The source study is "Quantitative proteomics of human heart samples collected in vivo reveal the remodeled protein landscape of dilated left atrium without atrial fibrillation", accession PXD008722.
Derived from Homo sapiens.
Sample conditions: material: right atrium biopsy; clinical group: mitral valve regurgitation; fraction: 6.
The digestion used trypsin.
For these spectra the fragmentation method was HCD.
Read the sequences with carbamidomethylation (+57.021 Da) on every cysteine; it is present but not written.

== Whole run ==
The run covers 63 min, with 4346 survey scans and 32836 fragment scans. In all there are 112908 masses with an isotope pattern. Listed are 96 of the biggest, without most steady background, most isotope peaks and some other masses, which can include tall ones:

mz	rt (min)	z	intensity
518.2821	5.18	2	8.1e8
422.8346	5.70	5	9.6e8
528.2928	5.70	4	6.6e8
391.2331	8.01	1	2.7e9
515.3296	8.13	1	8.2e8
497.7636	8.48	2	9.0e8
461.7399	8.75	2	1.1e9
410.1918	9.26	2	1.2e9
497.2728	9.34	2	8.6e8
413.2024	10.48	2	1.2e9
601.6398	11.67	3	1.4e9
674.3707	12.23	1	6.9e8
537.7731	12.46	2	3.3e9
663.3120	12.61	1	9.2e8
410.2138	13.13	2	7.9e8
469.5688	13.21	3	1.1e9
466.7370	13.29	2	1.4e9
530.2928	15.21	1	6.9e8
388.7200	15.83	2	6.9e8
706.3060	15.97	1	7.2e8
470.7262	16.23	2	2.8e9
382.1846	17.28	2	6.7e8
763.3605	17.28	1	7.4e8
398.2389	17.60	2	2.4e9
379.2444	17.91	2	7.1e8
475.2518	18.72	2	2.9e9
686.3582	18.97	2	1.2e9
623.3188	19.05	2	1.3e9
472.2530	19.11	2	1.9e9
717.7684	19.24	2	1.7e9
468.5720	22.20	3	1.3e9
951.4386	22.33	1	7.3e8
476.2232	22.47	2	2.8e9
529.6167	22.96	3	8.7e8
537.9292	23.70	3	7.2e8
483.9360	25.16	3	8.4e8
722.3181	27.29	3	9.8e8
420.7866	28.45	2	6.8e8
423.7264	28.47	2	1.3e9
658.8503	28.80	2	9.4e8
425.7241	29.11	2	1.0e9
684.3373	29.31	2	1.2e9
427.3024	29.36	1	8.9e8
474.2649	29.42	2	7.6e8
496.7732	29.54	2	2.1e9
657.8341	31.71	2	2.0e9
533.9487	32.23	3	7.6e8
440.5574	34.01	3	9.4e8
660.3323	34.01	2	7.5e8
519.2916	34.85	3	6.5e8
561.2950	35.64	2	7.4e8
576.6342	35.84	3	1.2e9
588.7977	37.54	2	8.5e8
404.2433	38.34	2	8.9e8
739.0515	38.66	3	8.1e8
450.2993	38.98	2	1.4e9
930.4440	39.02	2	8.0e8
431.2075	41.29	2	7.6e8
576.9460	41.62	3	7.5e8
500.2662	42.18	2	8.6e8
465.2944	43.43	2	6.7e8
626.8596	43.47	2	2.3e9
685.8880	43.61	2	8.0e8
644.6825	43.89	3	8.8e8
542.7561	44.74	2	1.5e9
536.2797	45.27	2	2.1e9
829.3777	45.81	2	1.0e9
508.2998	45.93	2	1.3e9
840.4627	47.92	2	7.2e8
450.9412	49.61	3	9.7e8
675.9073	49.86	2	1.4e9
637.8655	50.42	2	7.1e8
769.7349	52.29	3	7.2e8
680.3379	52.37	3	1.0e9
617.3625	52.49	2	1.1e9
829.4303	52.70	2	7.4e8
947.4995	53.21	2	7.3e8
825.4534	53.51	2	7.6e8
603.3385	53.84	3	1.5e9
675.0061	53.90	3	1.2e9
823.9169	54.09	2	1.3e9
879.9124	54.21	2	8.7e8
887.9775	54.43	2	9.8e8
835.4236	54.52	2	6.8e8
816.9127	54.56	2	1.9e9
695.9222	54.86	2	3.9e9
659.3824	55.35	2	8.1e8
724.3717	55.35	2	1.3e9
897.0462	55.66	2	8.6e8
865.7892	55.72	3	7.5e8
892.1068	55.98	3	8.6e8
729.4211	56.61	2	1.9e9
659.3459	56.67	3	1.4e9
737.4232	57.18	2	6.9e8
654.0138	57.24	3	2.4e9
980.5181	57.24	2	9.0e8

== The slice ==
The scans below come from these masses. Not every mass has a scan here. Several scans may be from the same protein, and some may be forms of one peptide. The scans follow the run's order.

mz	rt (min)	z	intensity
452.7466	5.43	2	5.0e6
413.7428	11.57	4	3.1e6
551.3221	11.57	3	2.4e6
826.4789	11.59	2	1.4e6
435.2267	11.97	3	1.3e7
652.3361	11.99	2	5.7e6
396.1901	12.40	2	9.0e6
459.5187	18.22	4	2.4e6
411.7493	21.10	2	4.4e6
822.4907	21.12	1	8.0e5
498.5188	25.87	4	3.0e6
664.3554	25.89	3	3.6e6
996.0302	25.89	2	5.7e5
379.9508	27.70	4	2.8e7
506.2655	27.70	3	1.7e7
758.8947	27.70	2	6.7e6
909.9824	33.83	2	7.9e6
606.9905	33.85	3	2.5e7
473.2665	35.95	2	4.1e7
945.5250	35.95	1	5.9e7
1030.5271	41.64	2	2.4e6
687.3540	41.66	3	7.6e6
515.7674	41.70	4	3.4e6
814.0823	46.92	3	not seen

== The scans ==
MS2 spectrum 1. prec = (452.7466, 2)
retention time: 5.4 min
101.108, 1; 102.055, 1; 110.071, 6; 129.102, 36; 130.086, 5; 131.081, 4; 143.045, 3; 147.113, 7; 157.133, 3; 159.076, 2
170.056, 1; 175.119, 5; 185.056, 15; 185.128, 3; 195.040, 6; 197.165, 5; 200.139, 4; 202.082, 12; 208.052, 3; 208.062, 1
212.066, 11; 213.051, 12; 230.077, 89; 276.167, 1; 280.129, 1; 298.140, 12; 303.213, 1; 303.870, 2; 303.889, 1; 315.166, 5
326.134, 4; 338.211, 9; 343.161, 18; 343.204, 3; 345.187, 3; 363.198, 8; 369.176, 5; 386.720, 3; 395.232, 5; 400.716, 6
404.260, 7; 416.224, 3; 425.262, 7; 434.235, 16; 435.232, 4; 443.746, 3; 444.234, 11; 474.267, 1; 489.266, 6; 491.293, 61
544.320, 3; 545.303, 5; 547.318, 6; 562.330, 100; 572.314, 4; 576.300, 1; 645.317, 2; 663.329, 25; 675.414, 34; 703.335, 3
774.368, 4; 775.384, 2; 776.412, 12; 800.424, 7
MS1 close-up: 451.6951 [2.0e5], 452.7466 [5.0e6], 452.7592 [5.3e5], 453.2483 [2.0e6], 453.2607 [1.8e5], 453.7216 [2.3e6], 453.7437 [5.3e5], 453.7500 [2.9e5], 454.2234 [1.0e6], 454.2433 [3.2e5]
Matched peaks: 101.108 K immonium; 129.102 y1-H2O; 130.086 y1-NH3; 131.081 internal AS-CO; 147.113 y1; 157.133 internal LA-CO; 159.076 internal AS; 185.128 internal LA; 202.082 a2; 212.066 b2-H2O; 213.051 b2-NH3; 230.077 b2; 303.213 y2; 315.166 a3; 326.134 b3-NH3; 338.211 y6++; 343.161 b3; 345.187 internal STR; 386.720 y7-NH3++; 395.232 y7++; 404.260 y3; 416.224 internal ASTR; 444.234 precursor-NH3++; 474.267 y4-NH3; 491.293 y4; 544.320 y5-H2O; 545.303 y5-NH3; 562.330 y5; 675.414 y6
Leading candidate: DNLASTRK
Chance of being right: 0.99
Other candidates: -
Protein: Vacuolar protein sorting-associated protein 53 homolog (VPS53, Q5VIR6)

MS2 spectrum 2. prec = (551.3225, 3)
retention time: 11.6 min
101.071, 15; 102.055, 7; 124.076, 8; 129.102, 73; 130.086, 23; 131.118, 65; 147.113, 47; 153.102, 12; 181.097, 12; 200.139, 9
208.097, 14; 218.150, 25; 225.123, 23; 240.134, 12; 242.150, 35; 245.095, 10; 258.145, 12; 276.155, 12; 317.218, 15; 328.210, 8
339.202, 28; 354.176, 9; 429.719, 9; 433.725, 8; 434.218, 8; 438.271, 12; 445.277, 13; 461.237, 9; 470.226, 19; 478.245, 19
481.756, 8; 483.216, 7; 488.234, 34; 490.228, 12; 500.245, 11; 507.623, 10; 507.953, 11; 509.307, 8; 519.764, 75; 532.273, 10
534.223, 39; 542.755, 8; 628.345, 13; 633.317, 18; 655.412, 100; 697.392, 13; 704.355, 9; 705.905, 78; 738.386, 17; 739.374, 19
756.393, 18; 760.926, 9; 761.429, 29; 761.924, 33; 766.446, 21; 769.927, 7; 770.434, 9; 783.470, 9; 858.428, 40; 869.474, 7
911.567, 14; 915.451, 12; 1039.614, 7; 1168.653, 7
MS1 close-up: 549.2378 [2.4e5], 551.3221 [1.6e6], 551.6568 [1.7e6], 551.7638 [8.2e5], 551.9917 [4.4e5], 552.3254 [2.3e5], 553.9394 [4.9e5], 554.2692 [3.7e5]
Matched peaks: 101.071 Q immonium; 102.055 E immonium; 129.102 y1-H2O; 130.086 y1-NH3; 147.113 y1; 200.139 y2-H2O; 218.150 y2; 225.123 b2-NH3; 242.150 b2; 317.218 y3; 328.210 y6++; 339.202 internal QPL; 438.271 internal PLQV; 445.277 y4; 509.307 internal PLQVA; 655.412 y6; 697.392 y13-NH3++; 705.905 y13++; 760.926 y14-H2O++; 761.429 y14-NH3++; 761.924 y14-NH3++ isotope; 766.446 y7-NH3; 769.927 y14++; 770.434 y14++ isotope; 783.470 y7; 869.474 b8; 911.567 y8; 1039.614 y9
Leading candidate: LQGGKEQKQPLQVAK
Chance of being right: 0.99
Other candidates: -
Protein: Synaptopodin-2 (SYNPO2, Q9UMS6)

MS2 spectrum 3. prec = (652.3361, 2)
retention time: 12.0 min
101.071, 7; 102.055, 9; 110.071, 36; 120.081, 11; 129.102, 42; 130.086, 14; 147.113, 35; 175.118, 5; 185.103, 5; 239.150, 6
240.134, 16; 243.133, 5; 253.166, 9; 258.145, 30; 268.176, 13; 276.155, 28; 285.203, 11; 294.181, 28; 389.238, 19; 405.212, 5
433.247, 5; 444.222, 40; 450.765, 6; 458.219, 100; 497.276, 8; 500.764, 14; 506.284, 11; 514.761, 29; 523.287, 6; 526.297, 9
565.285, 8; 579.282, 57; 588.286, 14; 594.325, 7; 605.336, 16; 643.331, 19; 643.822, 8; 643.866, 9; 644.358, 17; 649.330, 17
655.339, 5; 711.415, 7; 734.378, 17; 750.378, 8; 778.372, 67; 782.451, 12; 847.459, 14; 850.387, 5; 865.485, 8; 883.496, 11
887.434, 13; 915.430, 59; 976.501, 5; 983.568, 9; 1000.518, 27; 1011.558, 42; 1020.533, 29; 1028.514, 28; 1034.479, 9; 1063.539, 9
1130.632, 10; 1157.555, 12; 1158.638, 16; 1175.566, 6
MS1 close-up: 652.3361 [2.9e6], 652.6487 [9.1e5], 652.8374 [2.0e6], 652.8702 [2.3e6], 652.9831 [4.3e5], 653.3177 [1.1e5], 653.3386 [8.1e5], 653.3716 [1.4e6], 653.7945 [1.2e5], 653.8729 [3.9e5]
Matched peaks: 102.055 E immonium; 110.071 H immonium; 129.102 y1-H2O; 130.086 y1-NH3; 147.113 y1; 243.133 internal LE; 253.166 b2-NH3; 258.145 y2-H2O; 276.155 y2; 389.238 y3; 458.219 b7++; 514.761 b8++; 526.297 y4; 579.282 b9++; 643.331 precursor-H2O++; 643.822 precursor-NH3++; 649.330 b5; 655.339 y5; 750.378 a6; 778.372 b6; 887.434 a7; 915.430 b7; 1000.518 a8; 1028.514 b8; 1034.479 y8; 1157.555 b9
Leading candidate: IRSYEEHLEK
Chance of being right: 0.99
Other candidates: -
Protein: Small ribosomal subunit protein uS15m (MRPS15, P82914)
Likely also present: KRPETVATQFK (2+, m/z 652.87): 285.203 b2; 294.181 y2; 523.287 y4; 594.325 y5; 711.415 b6; 782.451 b7; 883.496 b8; 1011.558 b9; 1020.533 y9

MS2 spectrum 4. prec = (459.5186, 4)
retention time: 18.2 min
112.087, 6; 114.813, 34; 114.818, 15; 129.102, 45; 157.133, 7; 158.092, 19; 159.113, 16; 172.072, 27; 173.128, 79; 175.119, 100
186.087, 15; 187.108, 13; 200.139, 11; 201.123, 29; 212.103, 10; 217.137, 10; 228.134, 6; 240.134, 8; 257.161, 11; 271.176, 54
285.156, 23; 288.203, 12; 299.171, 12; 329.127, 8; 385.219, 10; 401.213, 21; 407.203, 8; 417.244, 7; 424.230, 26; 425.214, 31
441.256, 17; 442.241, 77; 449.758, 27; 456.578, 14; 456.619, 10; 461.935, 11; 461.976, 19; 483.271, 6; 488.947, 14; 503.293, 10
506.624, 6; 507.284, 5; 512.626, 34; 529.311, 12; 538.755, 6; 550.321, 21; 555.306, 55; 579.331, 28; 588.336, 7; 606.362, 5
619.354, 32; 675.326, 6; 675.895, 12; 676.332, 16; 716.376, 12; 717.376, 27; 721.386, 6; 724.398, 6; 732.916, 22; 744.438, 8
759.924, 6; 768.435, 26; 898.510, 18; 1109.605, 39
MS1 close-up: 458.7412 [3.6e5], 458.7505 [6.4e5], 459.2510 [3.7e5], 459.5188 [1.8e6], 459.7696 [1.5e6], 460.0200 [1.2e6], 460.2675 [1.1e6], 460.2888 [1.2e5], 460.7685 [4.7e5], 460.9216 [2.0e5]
Matched peaks: 112.087 R-NH3 immonium; 158.092 y1-NH3; 159.113 a2; 173.128 internal SL-CO; 175.119 y1; 186.087 internal AN; 187.108 b2; 200.139 internal NL-CO; 201.123 internal SL; 212.103 internal PN; 228.134 internal NL; 299.171 internal LAN; 401.213 y3; 449.758 y8++; 488.947 y13+++; 512.626 y14+++; 529.311 y4; 550.321 y15+++; 555.306 y10++; 579.331 y16+++; 619.354 y11++; 675.895 y12++; 724.398 y13-NH3++; 732.916 y13++; 744.438 y6; 759.924 y14-NH3++; 768.435 y14++; 898.510 y8; 1109.605 y10
Leading candidate: VSLANLKPNPGSKKPER
Chance of being right: 0.99
Other candidates: -
Protein: Large ribosomal subunit protein uL15m (MRPL15, Q9P015)

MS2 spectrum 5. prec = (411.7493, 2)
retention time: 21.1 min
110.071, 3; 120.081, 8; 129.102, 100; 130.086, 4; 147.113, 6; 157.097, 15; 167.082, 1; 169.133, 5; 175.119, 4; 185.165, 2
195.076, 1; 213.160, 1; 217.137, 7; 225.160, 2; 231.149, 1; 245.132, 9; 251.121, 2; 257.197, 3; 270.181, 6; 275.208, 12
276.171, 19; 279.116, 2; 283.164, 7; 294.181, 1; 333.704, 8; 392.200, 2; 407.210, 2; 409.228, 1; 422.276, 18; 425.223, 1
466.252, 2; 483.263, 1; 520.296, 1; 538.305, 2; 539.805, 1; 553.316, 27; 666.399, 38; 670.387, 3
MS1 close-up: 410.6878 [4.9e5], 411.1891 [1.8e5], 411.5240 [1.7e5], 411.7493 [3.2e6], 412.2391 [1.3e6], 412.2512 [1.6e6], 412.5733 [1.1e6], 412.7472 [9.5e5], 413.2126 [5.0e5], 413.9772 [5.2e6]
Matched peaks: 120.081 F immonium; 129.102 a2; 130.086 y1-NH3; 147.113 y1; 157.097 b2; 185.165 internal VL-CO; 213.160 internal VL; 217.137 internal LM-CO; 245.132 internal LM; 251.121 internal MF-CO; 257.197 y2-H2O; 270.181 b3; 275.208 y2; 276.171 internal FK; 279.116 internal MF; 333.704 y5++; 392.200 internal LMF; 407.210 internal MFK; 422.276 y3; 520.296 internal LMFK; 553.316 y4; 666.399 y5
Leading candidate: GVLMFKK
Chance of being right: 0.99
Other candidates: -
Protein: Synaptopodin-2 (SYNPO2, Q9UMS6) (or a close relative)

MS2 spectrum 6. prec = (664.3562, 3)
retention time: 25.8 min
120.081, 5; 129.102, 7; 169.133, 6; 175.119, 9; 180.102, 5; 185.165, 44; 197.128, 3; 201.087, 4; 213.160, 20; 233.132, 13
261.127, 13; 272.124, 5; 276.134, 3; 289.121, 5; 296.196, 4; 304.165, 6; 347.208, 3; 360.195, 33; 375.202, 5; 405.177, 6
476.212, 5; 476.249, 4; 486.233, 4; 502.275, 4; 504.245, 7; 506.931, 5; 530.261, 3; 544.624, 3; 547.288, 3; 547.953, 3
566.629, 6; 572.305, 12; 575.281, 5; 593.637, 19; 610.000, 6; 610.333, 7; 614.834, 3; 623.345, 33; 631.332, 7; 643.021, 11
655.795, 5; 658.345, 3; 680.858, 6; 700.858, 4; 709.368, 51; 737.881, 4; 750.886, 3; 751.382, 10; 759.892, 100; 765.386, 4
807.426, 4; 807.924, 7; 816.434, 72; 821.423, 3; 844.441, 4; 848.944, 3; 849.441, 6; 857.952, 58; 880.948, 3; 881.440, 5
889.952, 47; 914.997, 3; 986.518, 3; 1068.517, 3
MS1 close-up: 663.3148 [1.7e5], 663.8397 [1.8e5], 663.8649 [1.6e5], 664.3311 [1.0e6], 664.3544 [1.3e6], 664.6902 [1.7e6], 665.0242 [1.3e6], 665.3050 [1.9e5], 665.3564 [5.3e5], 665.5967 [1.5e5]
Matched peaks: 175.119 y1; 185.165 a2; 213.160 b2; 233.132 internal IM(ox)-CO; 261.127 internal IM(ox); 296.196 b3-CH4SO; 360.195 b3; 502.275 y9++; 544.624 y15+++; 593.637 y16+++; 614.834 y11-NH3++; 623.345 y11++; 631.332 y17+++; 643.021 precursor-CH4SO+++; 658.345 precursor-H2O+++; 680.858 y12++; 700.858 y13-NH3++; 709.368 y13++; 750.886 y14-H2O++; 751.382 y14-NH3++; 759.892 y14++; 807.426 y15-H2O++; 807.924 y15-NH3++; 816.434 y15++; 857.952 y16-CH4SO++; 880.948 y16-H2O++; 881.440 y16-NH3++; 889.952 y16++; 986.518 y9-NH3
Leading candidate: VIM(ox)ITGDNKGTAVAICRR
Chance of being right: 0.90
Other candidates: -
Protein: Sarcoplasmic/endoplasmic reticulum calcium ATPase 2 (ATP2A2, P16615)

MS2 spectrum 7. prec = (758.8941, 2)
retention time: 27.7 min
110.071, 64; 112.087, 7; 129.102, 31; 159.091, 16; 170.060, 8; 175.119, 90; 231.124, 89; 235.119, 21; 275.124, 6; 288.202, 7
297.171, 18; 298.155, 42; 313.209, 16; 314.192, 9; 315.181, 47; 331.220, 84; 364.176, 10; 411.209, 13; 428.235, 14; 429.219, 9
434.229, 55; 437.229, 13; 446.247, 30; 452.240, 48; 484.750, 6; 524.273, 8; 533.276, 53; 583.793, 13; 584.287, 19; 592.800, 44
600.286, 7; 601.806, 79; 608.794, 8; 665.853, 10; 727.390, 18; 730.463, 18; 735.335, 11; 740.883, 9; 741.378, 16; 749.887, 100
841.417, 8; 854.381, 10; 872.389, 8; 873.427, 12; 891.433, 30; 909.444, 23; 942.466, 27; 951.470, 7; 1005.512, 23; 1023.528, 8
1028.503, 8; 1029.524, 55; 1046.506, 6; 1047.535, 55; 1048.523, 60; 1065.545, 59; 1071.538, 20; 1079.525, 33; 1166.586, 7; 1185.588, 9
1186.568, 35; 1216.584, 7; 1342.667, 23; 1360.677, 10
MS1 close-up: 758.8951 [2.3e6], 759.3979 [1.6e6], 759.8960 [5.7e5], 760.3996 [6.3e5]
Matched peaks: 110.071 H immonium; 112.087 R-NH3 immonium; 159.091 W immonium; 175.119 y1; 235.119 internal HP; 297.171 b2-H2O; 298.155 b2-NH3; 313.209 y2-H2O; 314.192 y2-NH3; 315.181 b2; 331.220 y2; 428.235 y3-H2O; 429.219 y3-NH3; 434.229 b3-H2O; 446.247 y3; 452.240 b3; 484.750 y7++; 524.273 y8-H2O++; 533.276 y8++; 592.800 y9-H2O++; 601.806 y9++; 665.853 y10++; 735.335 internal PFFLDD; 749.887 precursor-H2O++; 951.470 y7-NH3; 1047.535 y8-H2O; 1048.523 y8-NH3; 1065.545 y8; 1071.538 b8; 1185.588 y9-NH3; 1186.568 b9; 1342.667 b10
Leading candidate: WKHPFFLDDRR
Chance of being right: 0.99
Other candidates: -
Protein: Acid ceramidase (ASAH1, Q13510)

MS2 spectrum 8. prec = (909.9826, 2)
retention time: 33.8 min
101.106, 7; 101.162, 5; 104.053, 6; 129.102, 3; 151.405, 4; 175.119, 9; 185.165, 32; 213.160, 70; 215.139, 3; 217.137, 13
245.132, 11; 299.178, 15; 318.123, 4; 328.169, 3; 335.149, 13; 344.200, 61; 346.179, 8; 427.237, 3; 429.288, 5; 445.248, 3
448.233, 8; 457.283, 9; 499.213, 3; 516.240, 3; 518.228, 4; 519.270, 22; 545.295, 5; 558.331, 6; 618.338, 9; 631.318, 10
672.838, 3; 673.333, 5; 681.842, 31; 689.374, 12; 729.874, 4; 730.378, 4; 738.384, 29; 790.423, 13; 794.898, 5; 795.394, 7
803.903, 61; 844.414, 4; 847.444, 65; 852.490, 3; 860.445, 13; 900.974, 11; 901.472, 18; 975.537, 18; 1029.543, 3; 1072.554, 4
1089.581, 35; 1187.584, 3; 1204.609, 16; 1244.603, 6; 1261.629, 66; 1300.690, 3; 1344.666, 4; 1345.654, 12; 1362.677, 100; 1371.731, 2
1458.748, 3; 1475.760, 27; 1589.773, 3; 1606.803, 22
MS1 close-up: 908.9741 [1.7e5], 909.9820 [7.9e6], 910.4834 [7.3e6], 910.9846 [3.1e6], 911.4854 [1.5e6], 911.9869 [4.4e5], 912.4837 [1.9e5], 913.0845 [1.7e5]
Against scan 6, the neutral mass is about 172.10 Da lighter. Shared peaks include scan 6's b2 and y1. Moved by the same mass, divided by the ion's charge: that scan's y16++ to 803.903 (y15++ here).
Matched peaks: 101.106 K immonium; 104.053 M immonium; 175.119 y1; 185.165 a2; 213.160 b2; 215.139 internal IT; 217.137 internal IM-CO; 245.132 internal IM; 318.123 y2-NH3; 328.169 internal MIT-H2O; 335.149 y2; 344.200 b3; 346.179 internal MIT; 429.288 a4; 448.233 y3; 457.283 b4; 519.270 y4; 545.295 y10++; 558.331 b5; 618.338 y5; 631.318 y12++; 672.838 y13-H2O++; 673.333 y13-NH3++; 681.842 y13++; 689.374 y6; 729.874 y14-NH3++; 730.378 b7; 738.384 y14++; 790.423 y7; 794.898 y15-H2O++; 795.394 y15-NH3++; 803.903 y15++; 844.414 b8; 847.444 y8; 860.445 y16++; 900.974 precursor-H2O++; 901.472 precursor-NH3++; 975.537 y9; 1029.543 b10; 1072.554 y10-NH3; 1089.581 y10; 1187.584 y11-NH3; 1204.609 y11; 1244.603 y12-NH3; 1261.629 y12; 1300.690 b13; 1344.666 y13-H2O; 1345.654 y13-NH3; 1362.677 y13; 1371.731 b14; 1475.760 y14; 1589.773 y15-NH3; 1606.803 y15
Leading candidate: VIMITGDNKGTAVAICR
Chance of being right: 0.99
Other candidates: -
Protein: Sarcoplasmic/endoplasmic reticulum calcium ATPase 2 (ATP2A2, P16615)

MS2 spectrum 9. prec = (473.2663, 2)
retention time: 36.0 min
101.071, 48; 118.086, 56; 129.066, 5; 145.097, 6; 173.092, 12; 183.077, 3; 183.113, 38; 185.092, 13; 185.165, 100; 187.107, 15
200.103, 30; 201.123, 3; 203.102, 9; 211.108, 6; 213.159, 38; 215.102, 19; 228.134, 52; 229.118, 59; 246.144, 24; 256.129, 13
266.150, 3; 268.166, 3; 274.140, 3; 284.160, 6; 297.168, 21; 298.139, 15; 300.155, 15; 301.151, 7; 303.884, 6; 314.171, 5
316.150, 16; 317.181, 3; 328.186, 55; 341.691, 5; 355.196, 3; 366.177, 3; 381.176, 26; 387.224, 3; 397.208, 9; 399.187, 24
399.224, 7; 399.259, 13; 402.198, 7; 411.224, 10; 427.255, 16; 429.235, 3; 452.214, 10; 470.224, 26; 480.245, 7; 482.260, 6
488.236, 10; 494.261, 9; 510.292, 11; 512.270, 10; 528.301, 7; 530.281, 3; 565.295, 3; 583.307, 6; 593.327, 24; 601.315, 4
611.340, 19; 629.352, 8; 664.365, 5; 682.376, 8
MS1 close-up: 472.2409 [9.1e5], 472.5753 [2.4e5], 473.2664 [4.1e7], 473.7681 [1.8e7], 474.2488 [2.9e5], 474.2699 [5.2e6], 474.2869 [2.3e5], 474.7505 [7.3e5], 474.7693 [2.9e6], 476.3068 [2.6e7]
Matched peaks: 101.071 Q immonium; 118.086 y1; 145.097 internal TA-CO; 173.092 internal TA; 183.113 internal VT-H2O; 185.092 internal TT-H2O; 185.165 a2; 187.107 internal VD-CO; 200.103 internal AQ; 201.123 internal VT; 203.102 internal TT; 213.159 b2; 215.102 internal VD; 228.134 y2-H2O; 229.118 y2-NH3; 246.144 y2; 256.129 internal TTA-H2O; 274.140 internal TTA; 298.139 internal DVT-H2O; 300.155 y3-NH3; 301.151 internal TAQ; 314.171 internal VDV; 316.150 internal DVT; 317.181 y3; 328.186 b3; 399.259 a4; 402.198 internal TTAQ; 427.255 b4; 510.292 b5-H2O; 528.301 b5; 601.315 y6-NH3; 611.340 b6-H2O; 629.352 b6; 682.376 b7-H2O
Leading candidate: LVDVTTAQV
Chance of being right: 0.99
Other candidates: -
Protein: D-glutamate cyclase, mitochondrial (DGLUCY, Q7Z3D6)

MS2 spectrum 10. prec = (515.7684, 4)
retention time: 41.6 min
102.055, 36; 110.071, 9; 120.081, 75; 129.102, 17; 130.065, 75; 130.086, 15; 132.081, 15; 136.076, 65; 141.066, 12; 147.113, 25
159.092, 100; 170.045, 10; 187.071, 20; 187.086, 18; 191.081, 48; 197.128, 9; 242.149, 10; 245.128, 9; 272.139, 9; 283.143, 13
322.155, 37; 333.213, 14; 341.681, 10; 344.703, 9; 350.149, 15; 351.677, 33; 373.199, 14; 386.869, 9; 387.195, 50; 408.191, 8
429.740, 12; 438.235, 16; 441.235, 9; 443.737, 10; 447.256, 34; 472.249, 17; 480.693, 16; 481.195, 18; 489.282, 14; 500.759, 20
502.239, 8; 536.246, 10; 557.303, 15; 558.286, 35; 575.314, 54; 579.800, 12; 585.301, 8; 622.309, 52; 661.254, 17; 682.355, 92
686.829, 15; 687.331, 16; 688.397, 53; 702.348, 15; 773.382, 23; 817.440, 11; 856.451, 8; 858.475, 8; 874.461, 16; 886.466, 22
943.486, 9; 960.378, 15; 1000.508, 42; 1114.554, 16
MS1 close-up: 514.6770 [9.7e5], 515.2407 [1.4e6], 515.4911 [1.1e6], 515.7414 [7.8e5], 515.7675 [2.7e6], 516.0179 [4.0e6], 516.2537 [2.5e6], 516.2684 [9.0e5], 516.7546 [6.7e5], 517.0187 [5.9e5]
Matched peaks: 102.055 E immonium; 110.071 H immonium; 120.081 F immonium; 129.102 y1-H2O; 130.086 y1-NH3; 147.113 y1; 159.092 W immonium; 187.071 internal GE; 242.149 internal LQ; 333.213 y3; 344.703 y6++; 351.677 b5++; 387.195 b6++; 441.235 b3; 443.737 b7++; 447.256 y4; 472.249 b8++; 500.759 b9++; 557.303 y5-H2O; 558.286 y5-NH3; 575.314 y5; 622.309 b11++; 686.829 b12++; 687.331 b12++ isotope; 688.397 y6; 702.348 b5; 773.382 b6; 817.440 y7; 856.451 y8-H2O; 858.475 a7; 874.461 y8; 886.466 b7; 943.486 b8; 1000.508 b9
Leading candidate: FRHFNALGGWGELQNSVK
Chance of being right: 0.99
Other candidates: -
Protein: Leukotriene A-4 hydrolase (LTA4H, P09960)

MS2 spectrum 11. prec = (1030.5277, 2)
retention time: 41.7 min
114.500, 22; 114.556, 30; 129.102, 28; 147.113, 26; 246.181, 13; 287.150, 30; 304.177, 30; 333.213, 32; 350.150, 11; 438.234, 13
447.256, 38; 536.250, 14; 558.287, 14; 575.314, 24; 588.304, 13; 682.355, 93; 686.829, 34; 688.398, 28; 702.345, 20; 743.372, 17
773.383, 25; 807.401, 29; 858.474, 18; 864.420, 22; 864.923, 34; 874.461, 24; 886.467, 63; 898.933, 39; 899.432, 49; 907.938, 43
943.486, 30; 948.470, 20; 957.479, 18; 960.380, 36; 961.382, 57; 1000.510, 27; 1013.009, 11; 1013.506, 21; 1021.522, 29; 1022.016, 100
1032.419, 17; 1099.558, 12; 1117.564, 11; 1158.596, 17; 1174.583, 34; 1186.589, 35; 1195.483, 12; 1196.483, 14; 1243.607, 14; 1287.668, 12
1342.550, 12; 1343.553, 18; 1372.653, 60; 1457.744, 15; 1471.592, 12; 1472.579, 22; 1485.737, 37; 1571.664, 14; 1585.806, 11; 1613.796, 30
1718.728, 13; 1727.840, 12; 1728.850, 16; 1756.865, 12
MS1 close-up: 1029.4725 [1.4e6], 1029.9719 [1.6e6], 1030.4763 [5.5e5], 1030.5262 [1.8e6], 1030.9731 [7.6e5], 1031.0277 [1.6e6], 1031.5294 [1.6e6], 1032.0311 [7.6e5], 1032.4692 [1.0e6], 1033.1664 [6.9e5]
Same neutral mass as scan 10, in a different charge state and at about the same time. Shared peaks include scan 10's b9, b12++, y1, y3, y4, y5, y6 and y8.
Matched peaks: 129.102 y1-H2O; 147.113 y1; 246.181 y2; 287.150 b2-NH3; 304.177 b2; 333.213 y3; 447.256 y4; 558.287 y5-NH3; 575.314 y5; 588.304 b4; 686.829 b12++; 688.398 y6; 702.345 b5; 743.372 b13++; 773.383 b6; 807.401 b14++; 858.474 a7; 864.420 b15++; 864.923 b15++ isotope; 874.461 y8; 886.467 b7; 898.933 b16-H2O++; 899.432 b16-NH3++; 907.938 b16++; 943.486 b8; 948.470 b17-H2O++; 957.479 b17++; 1000.510 b9; 1021.522 precursor-H2O++; 1022.016 precursor-NH3++; 1099.558 y10-H2O; 1117.564 y10; 1158.596 a10; 1174.583 y11; 1186.589 b10; 1243.607 b11; 1287.668 y12; 1372.653 b12; 1457.744 a13; 1485.737 b13; 1585.806 a14; 1613.796 b14; 1727.840 b15; 1728.850 b15 isotope; 1756.865 y16
Leading candidate: FRHFNALGGWGELQNSVK
Chance of being right: 0.99
Other candidates: -
Protein: Leukotriene A-4 hydrolase (LTA4H, P09960)

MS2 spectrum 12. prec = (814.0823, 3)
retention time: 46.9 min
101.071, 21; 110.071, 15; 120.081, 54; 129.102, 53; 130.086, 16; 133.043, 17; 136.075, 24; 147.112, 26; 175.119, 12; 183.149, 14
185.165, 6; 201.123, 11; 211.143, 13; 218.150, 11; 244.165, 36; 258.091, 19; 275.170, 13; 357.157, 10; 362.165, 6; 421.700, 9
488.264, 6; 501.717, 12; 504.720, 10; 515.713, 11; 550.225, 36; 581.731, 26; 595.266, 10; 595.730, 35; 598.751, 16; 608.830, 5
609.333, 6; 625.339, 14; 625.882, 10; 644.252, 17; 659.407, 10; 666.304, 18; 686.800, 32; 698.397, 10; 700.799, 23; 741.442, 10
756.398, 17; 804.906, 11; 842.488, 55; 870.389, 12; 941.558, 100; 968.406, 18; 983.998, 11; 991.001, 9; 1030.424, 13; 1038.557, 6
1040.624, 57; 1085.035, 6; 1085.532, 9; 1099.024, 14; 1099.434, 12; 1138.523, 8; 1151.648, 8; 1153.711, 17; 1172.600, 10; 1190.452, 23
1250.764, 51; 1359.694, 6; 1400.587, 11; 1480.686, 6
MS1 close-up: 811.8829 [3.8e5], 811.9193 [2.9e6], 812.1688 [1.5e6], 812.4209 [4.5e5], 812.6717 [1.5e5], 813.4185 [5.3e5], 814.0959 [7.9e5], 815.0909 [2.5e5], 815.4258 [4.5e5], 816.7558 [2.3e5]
Matched peaks: 110.071 H immonium; 120.081 F immonium; 129.102 y1-H2O; 130.086 y1-NH3; 133.043 C(cam) immonium; 147.112 y1; 183.149 internal PL-CO; 201.123 internal VT; 211.143 internal PL; 244.165 y2; 258.091 b2; 357.157 b3; 362.165 b7++; 488.264 internal VTMR; 515.713 b9++; 595.266 b5; 595.730 b10++; 625.882 y11++; 644.252 b11++; 666.304 b6; 700.799 b12++; 741.442 y6; 842.488 y7; 870.389 b8; 941.558 y8; 1030.424 b9; 1040.624 y9; 1099.024 b19++; 1153.711 y10; 1190.452 b10; 1250.764 y11; 1400.587 b12
Leading candidate: PCVTHAGFCCPLVVTMRPIPK
Chance of being right: 0.90
Other candidates: -
Protein: D-glutamate cyclase, mitochondrial (DGLUCY, Q7Z3D6)

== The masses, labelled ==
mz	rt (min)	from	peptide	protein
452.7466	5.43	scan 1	DNLASTRK	VPS53
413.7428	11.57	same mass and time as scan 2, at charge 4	LQGGKEQKQPLQVAK	SYNPO2
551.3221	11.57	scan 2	LQGGKEQKQPLQVAK	SYNPO2
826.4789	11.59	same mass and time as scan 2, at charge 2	LQGGKEQKQPLQVAK	SYNPO2
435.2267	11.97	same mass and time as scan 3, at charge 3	IRSYEEHLEK	MRPS15
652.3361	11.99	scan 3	IRSYEEHLEK	MRPS15
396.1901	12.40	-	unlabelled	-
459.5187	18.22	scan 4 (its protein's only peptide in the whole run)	VSLANLKPNPGSKKPER	MRPL15 (rests on one peptide)
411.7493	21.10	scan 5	GVLMFKK	SYNPO2 (or a close relative)
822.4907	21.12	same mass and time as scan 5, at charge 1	GVLMFKK	SYNPO2 (or a close relative)
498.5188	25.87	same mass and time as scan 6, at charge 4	VIM(ox)ITGDNKGTAVAICRR	ATP2A2
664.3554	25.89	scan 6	VIM(ox)ITGDNKGTAVAICRR	ATP2A2
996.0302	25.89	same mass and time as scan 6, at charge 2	VIM(ox)ITGDNKGTAVAICRR	ATP2A2
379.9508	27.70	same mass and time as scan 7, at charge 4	WKHPFFLDDRR	ASAH1
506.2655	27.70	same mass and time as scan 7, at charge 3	WKHPFFLDDRR	ASAH1
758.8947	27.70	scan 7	WKHPFFLDDRR	ASAH1
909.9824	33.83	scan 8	VIMITGDNKGTAVAICR	ATP2A2
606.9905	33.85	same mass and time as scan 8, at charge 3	VIMITGDNKGTAVAICR	ATP2A2
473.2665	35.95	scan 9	LVDVTTAQV	DGLUCY
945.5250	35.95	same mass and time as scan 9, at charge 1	LVDVTTAQV	DGLUCY
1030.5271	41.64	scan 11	FRHFNALGGWGELQNSVK	LTA4H
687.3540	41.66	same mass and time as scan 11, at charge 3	FRHFNALGGWGELQNSVK	LTA4H
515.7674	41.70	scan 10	FRHFNALGGWGELQNSVK	LTA4H
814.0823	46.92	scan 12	PCVTHAGFCCPLVVTMRPIPK	DGLUCY

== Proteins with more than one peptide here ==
- Scans 2 and 5: 2 peptides of Synaptopodin-2 (SYNPO2, Q9UMS6). These scans cover residues 21-35 and 393-399 of its 1093 residues. 1 of the peptides could also come from a close relative.
- Scans 6 and 8: 2 peptides of Sarcoplasmic/endoplasmic reticulum calcium ATPase 2 (ATP2A2, P16615). These scans cover residues 620-637 of its 1042 residues.
- Scans 9 and 12: 2 peptides of D-glutamate cyclase, mitochondrial (DGLUCY, Q7Z3D6). These scans cover residues 151-171 and 608-616 of its 616 residues.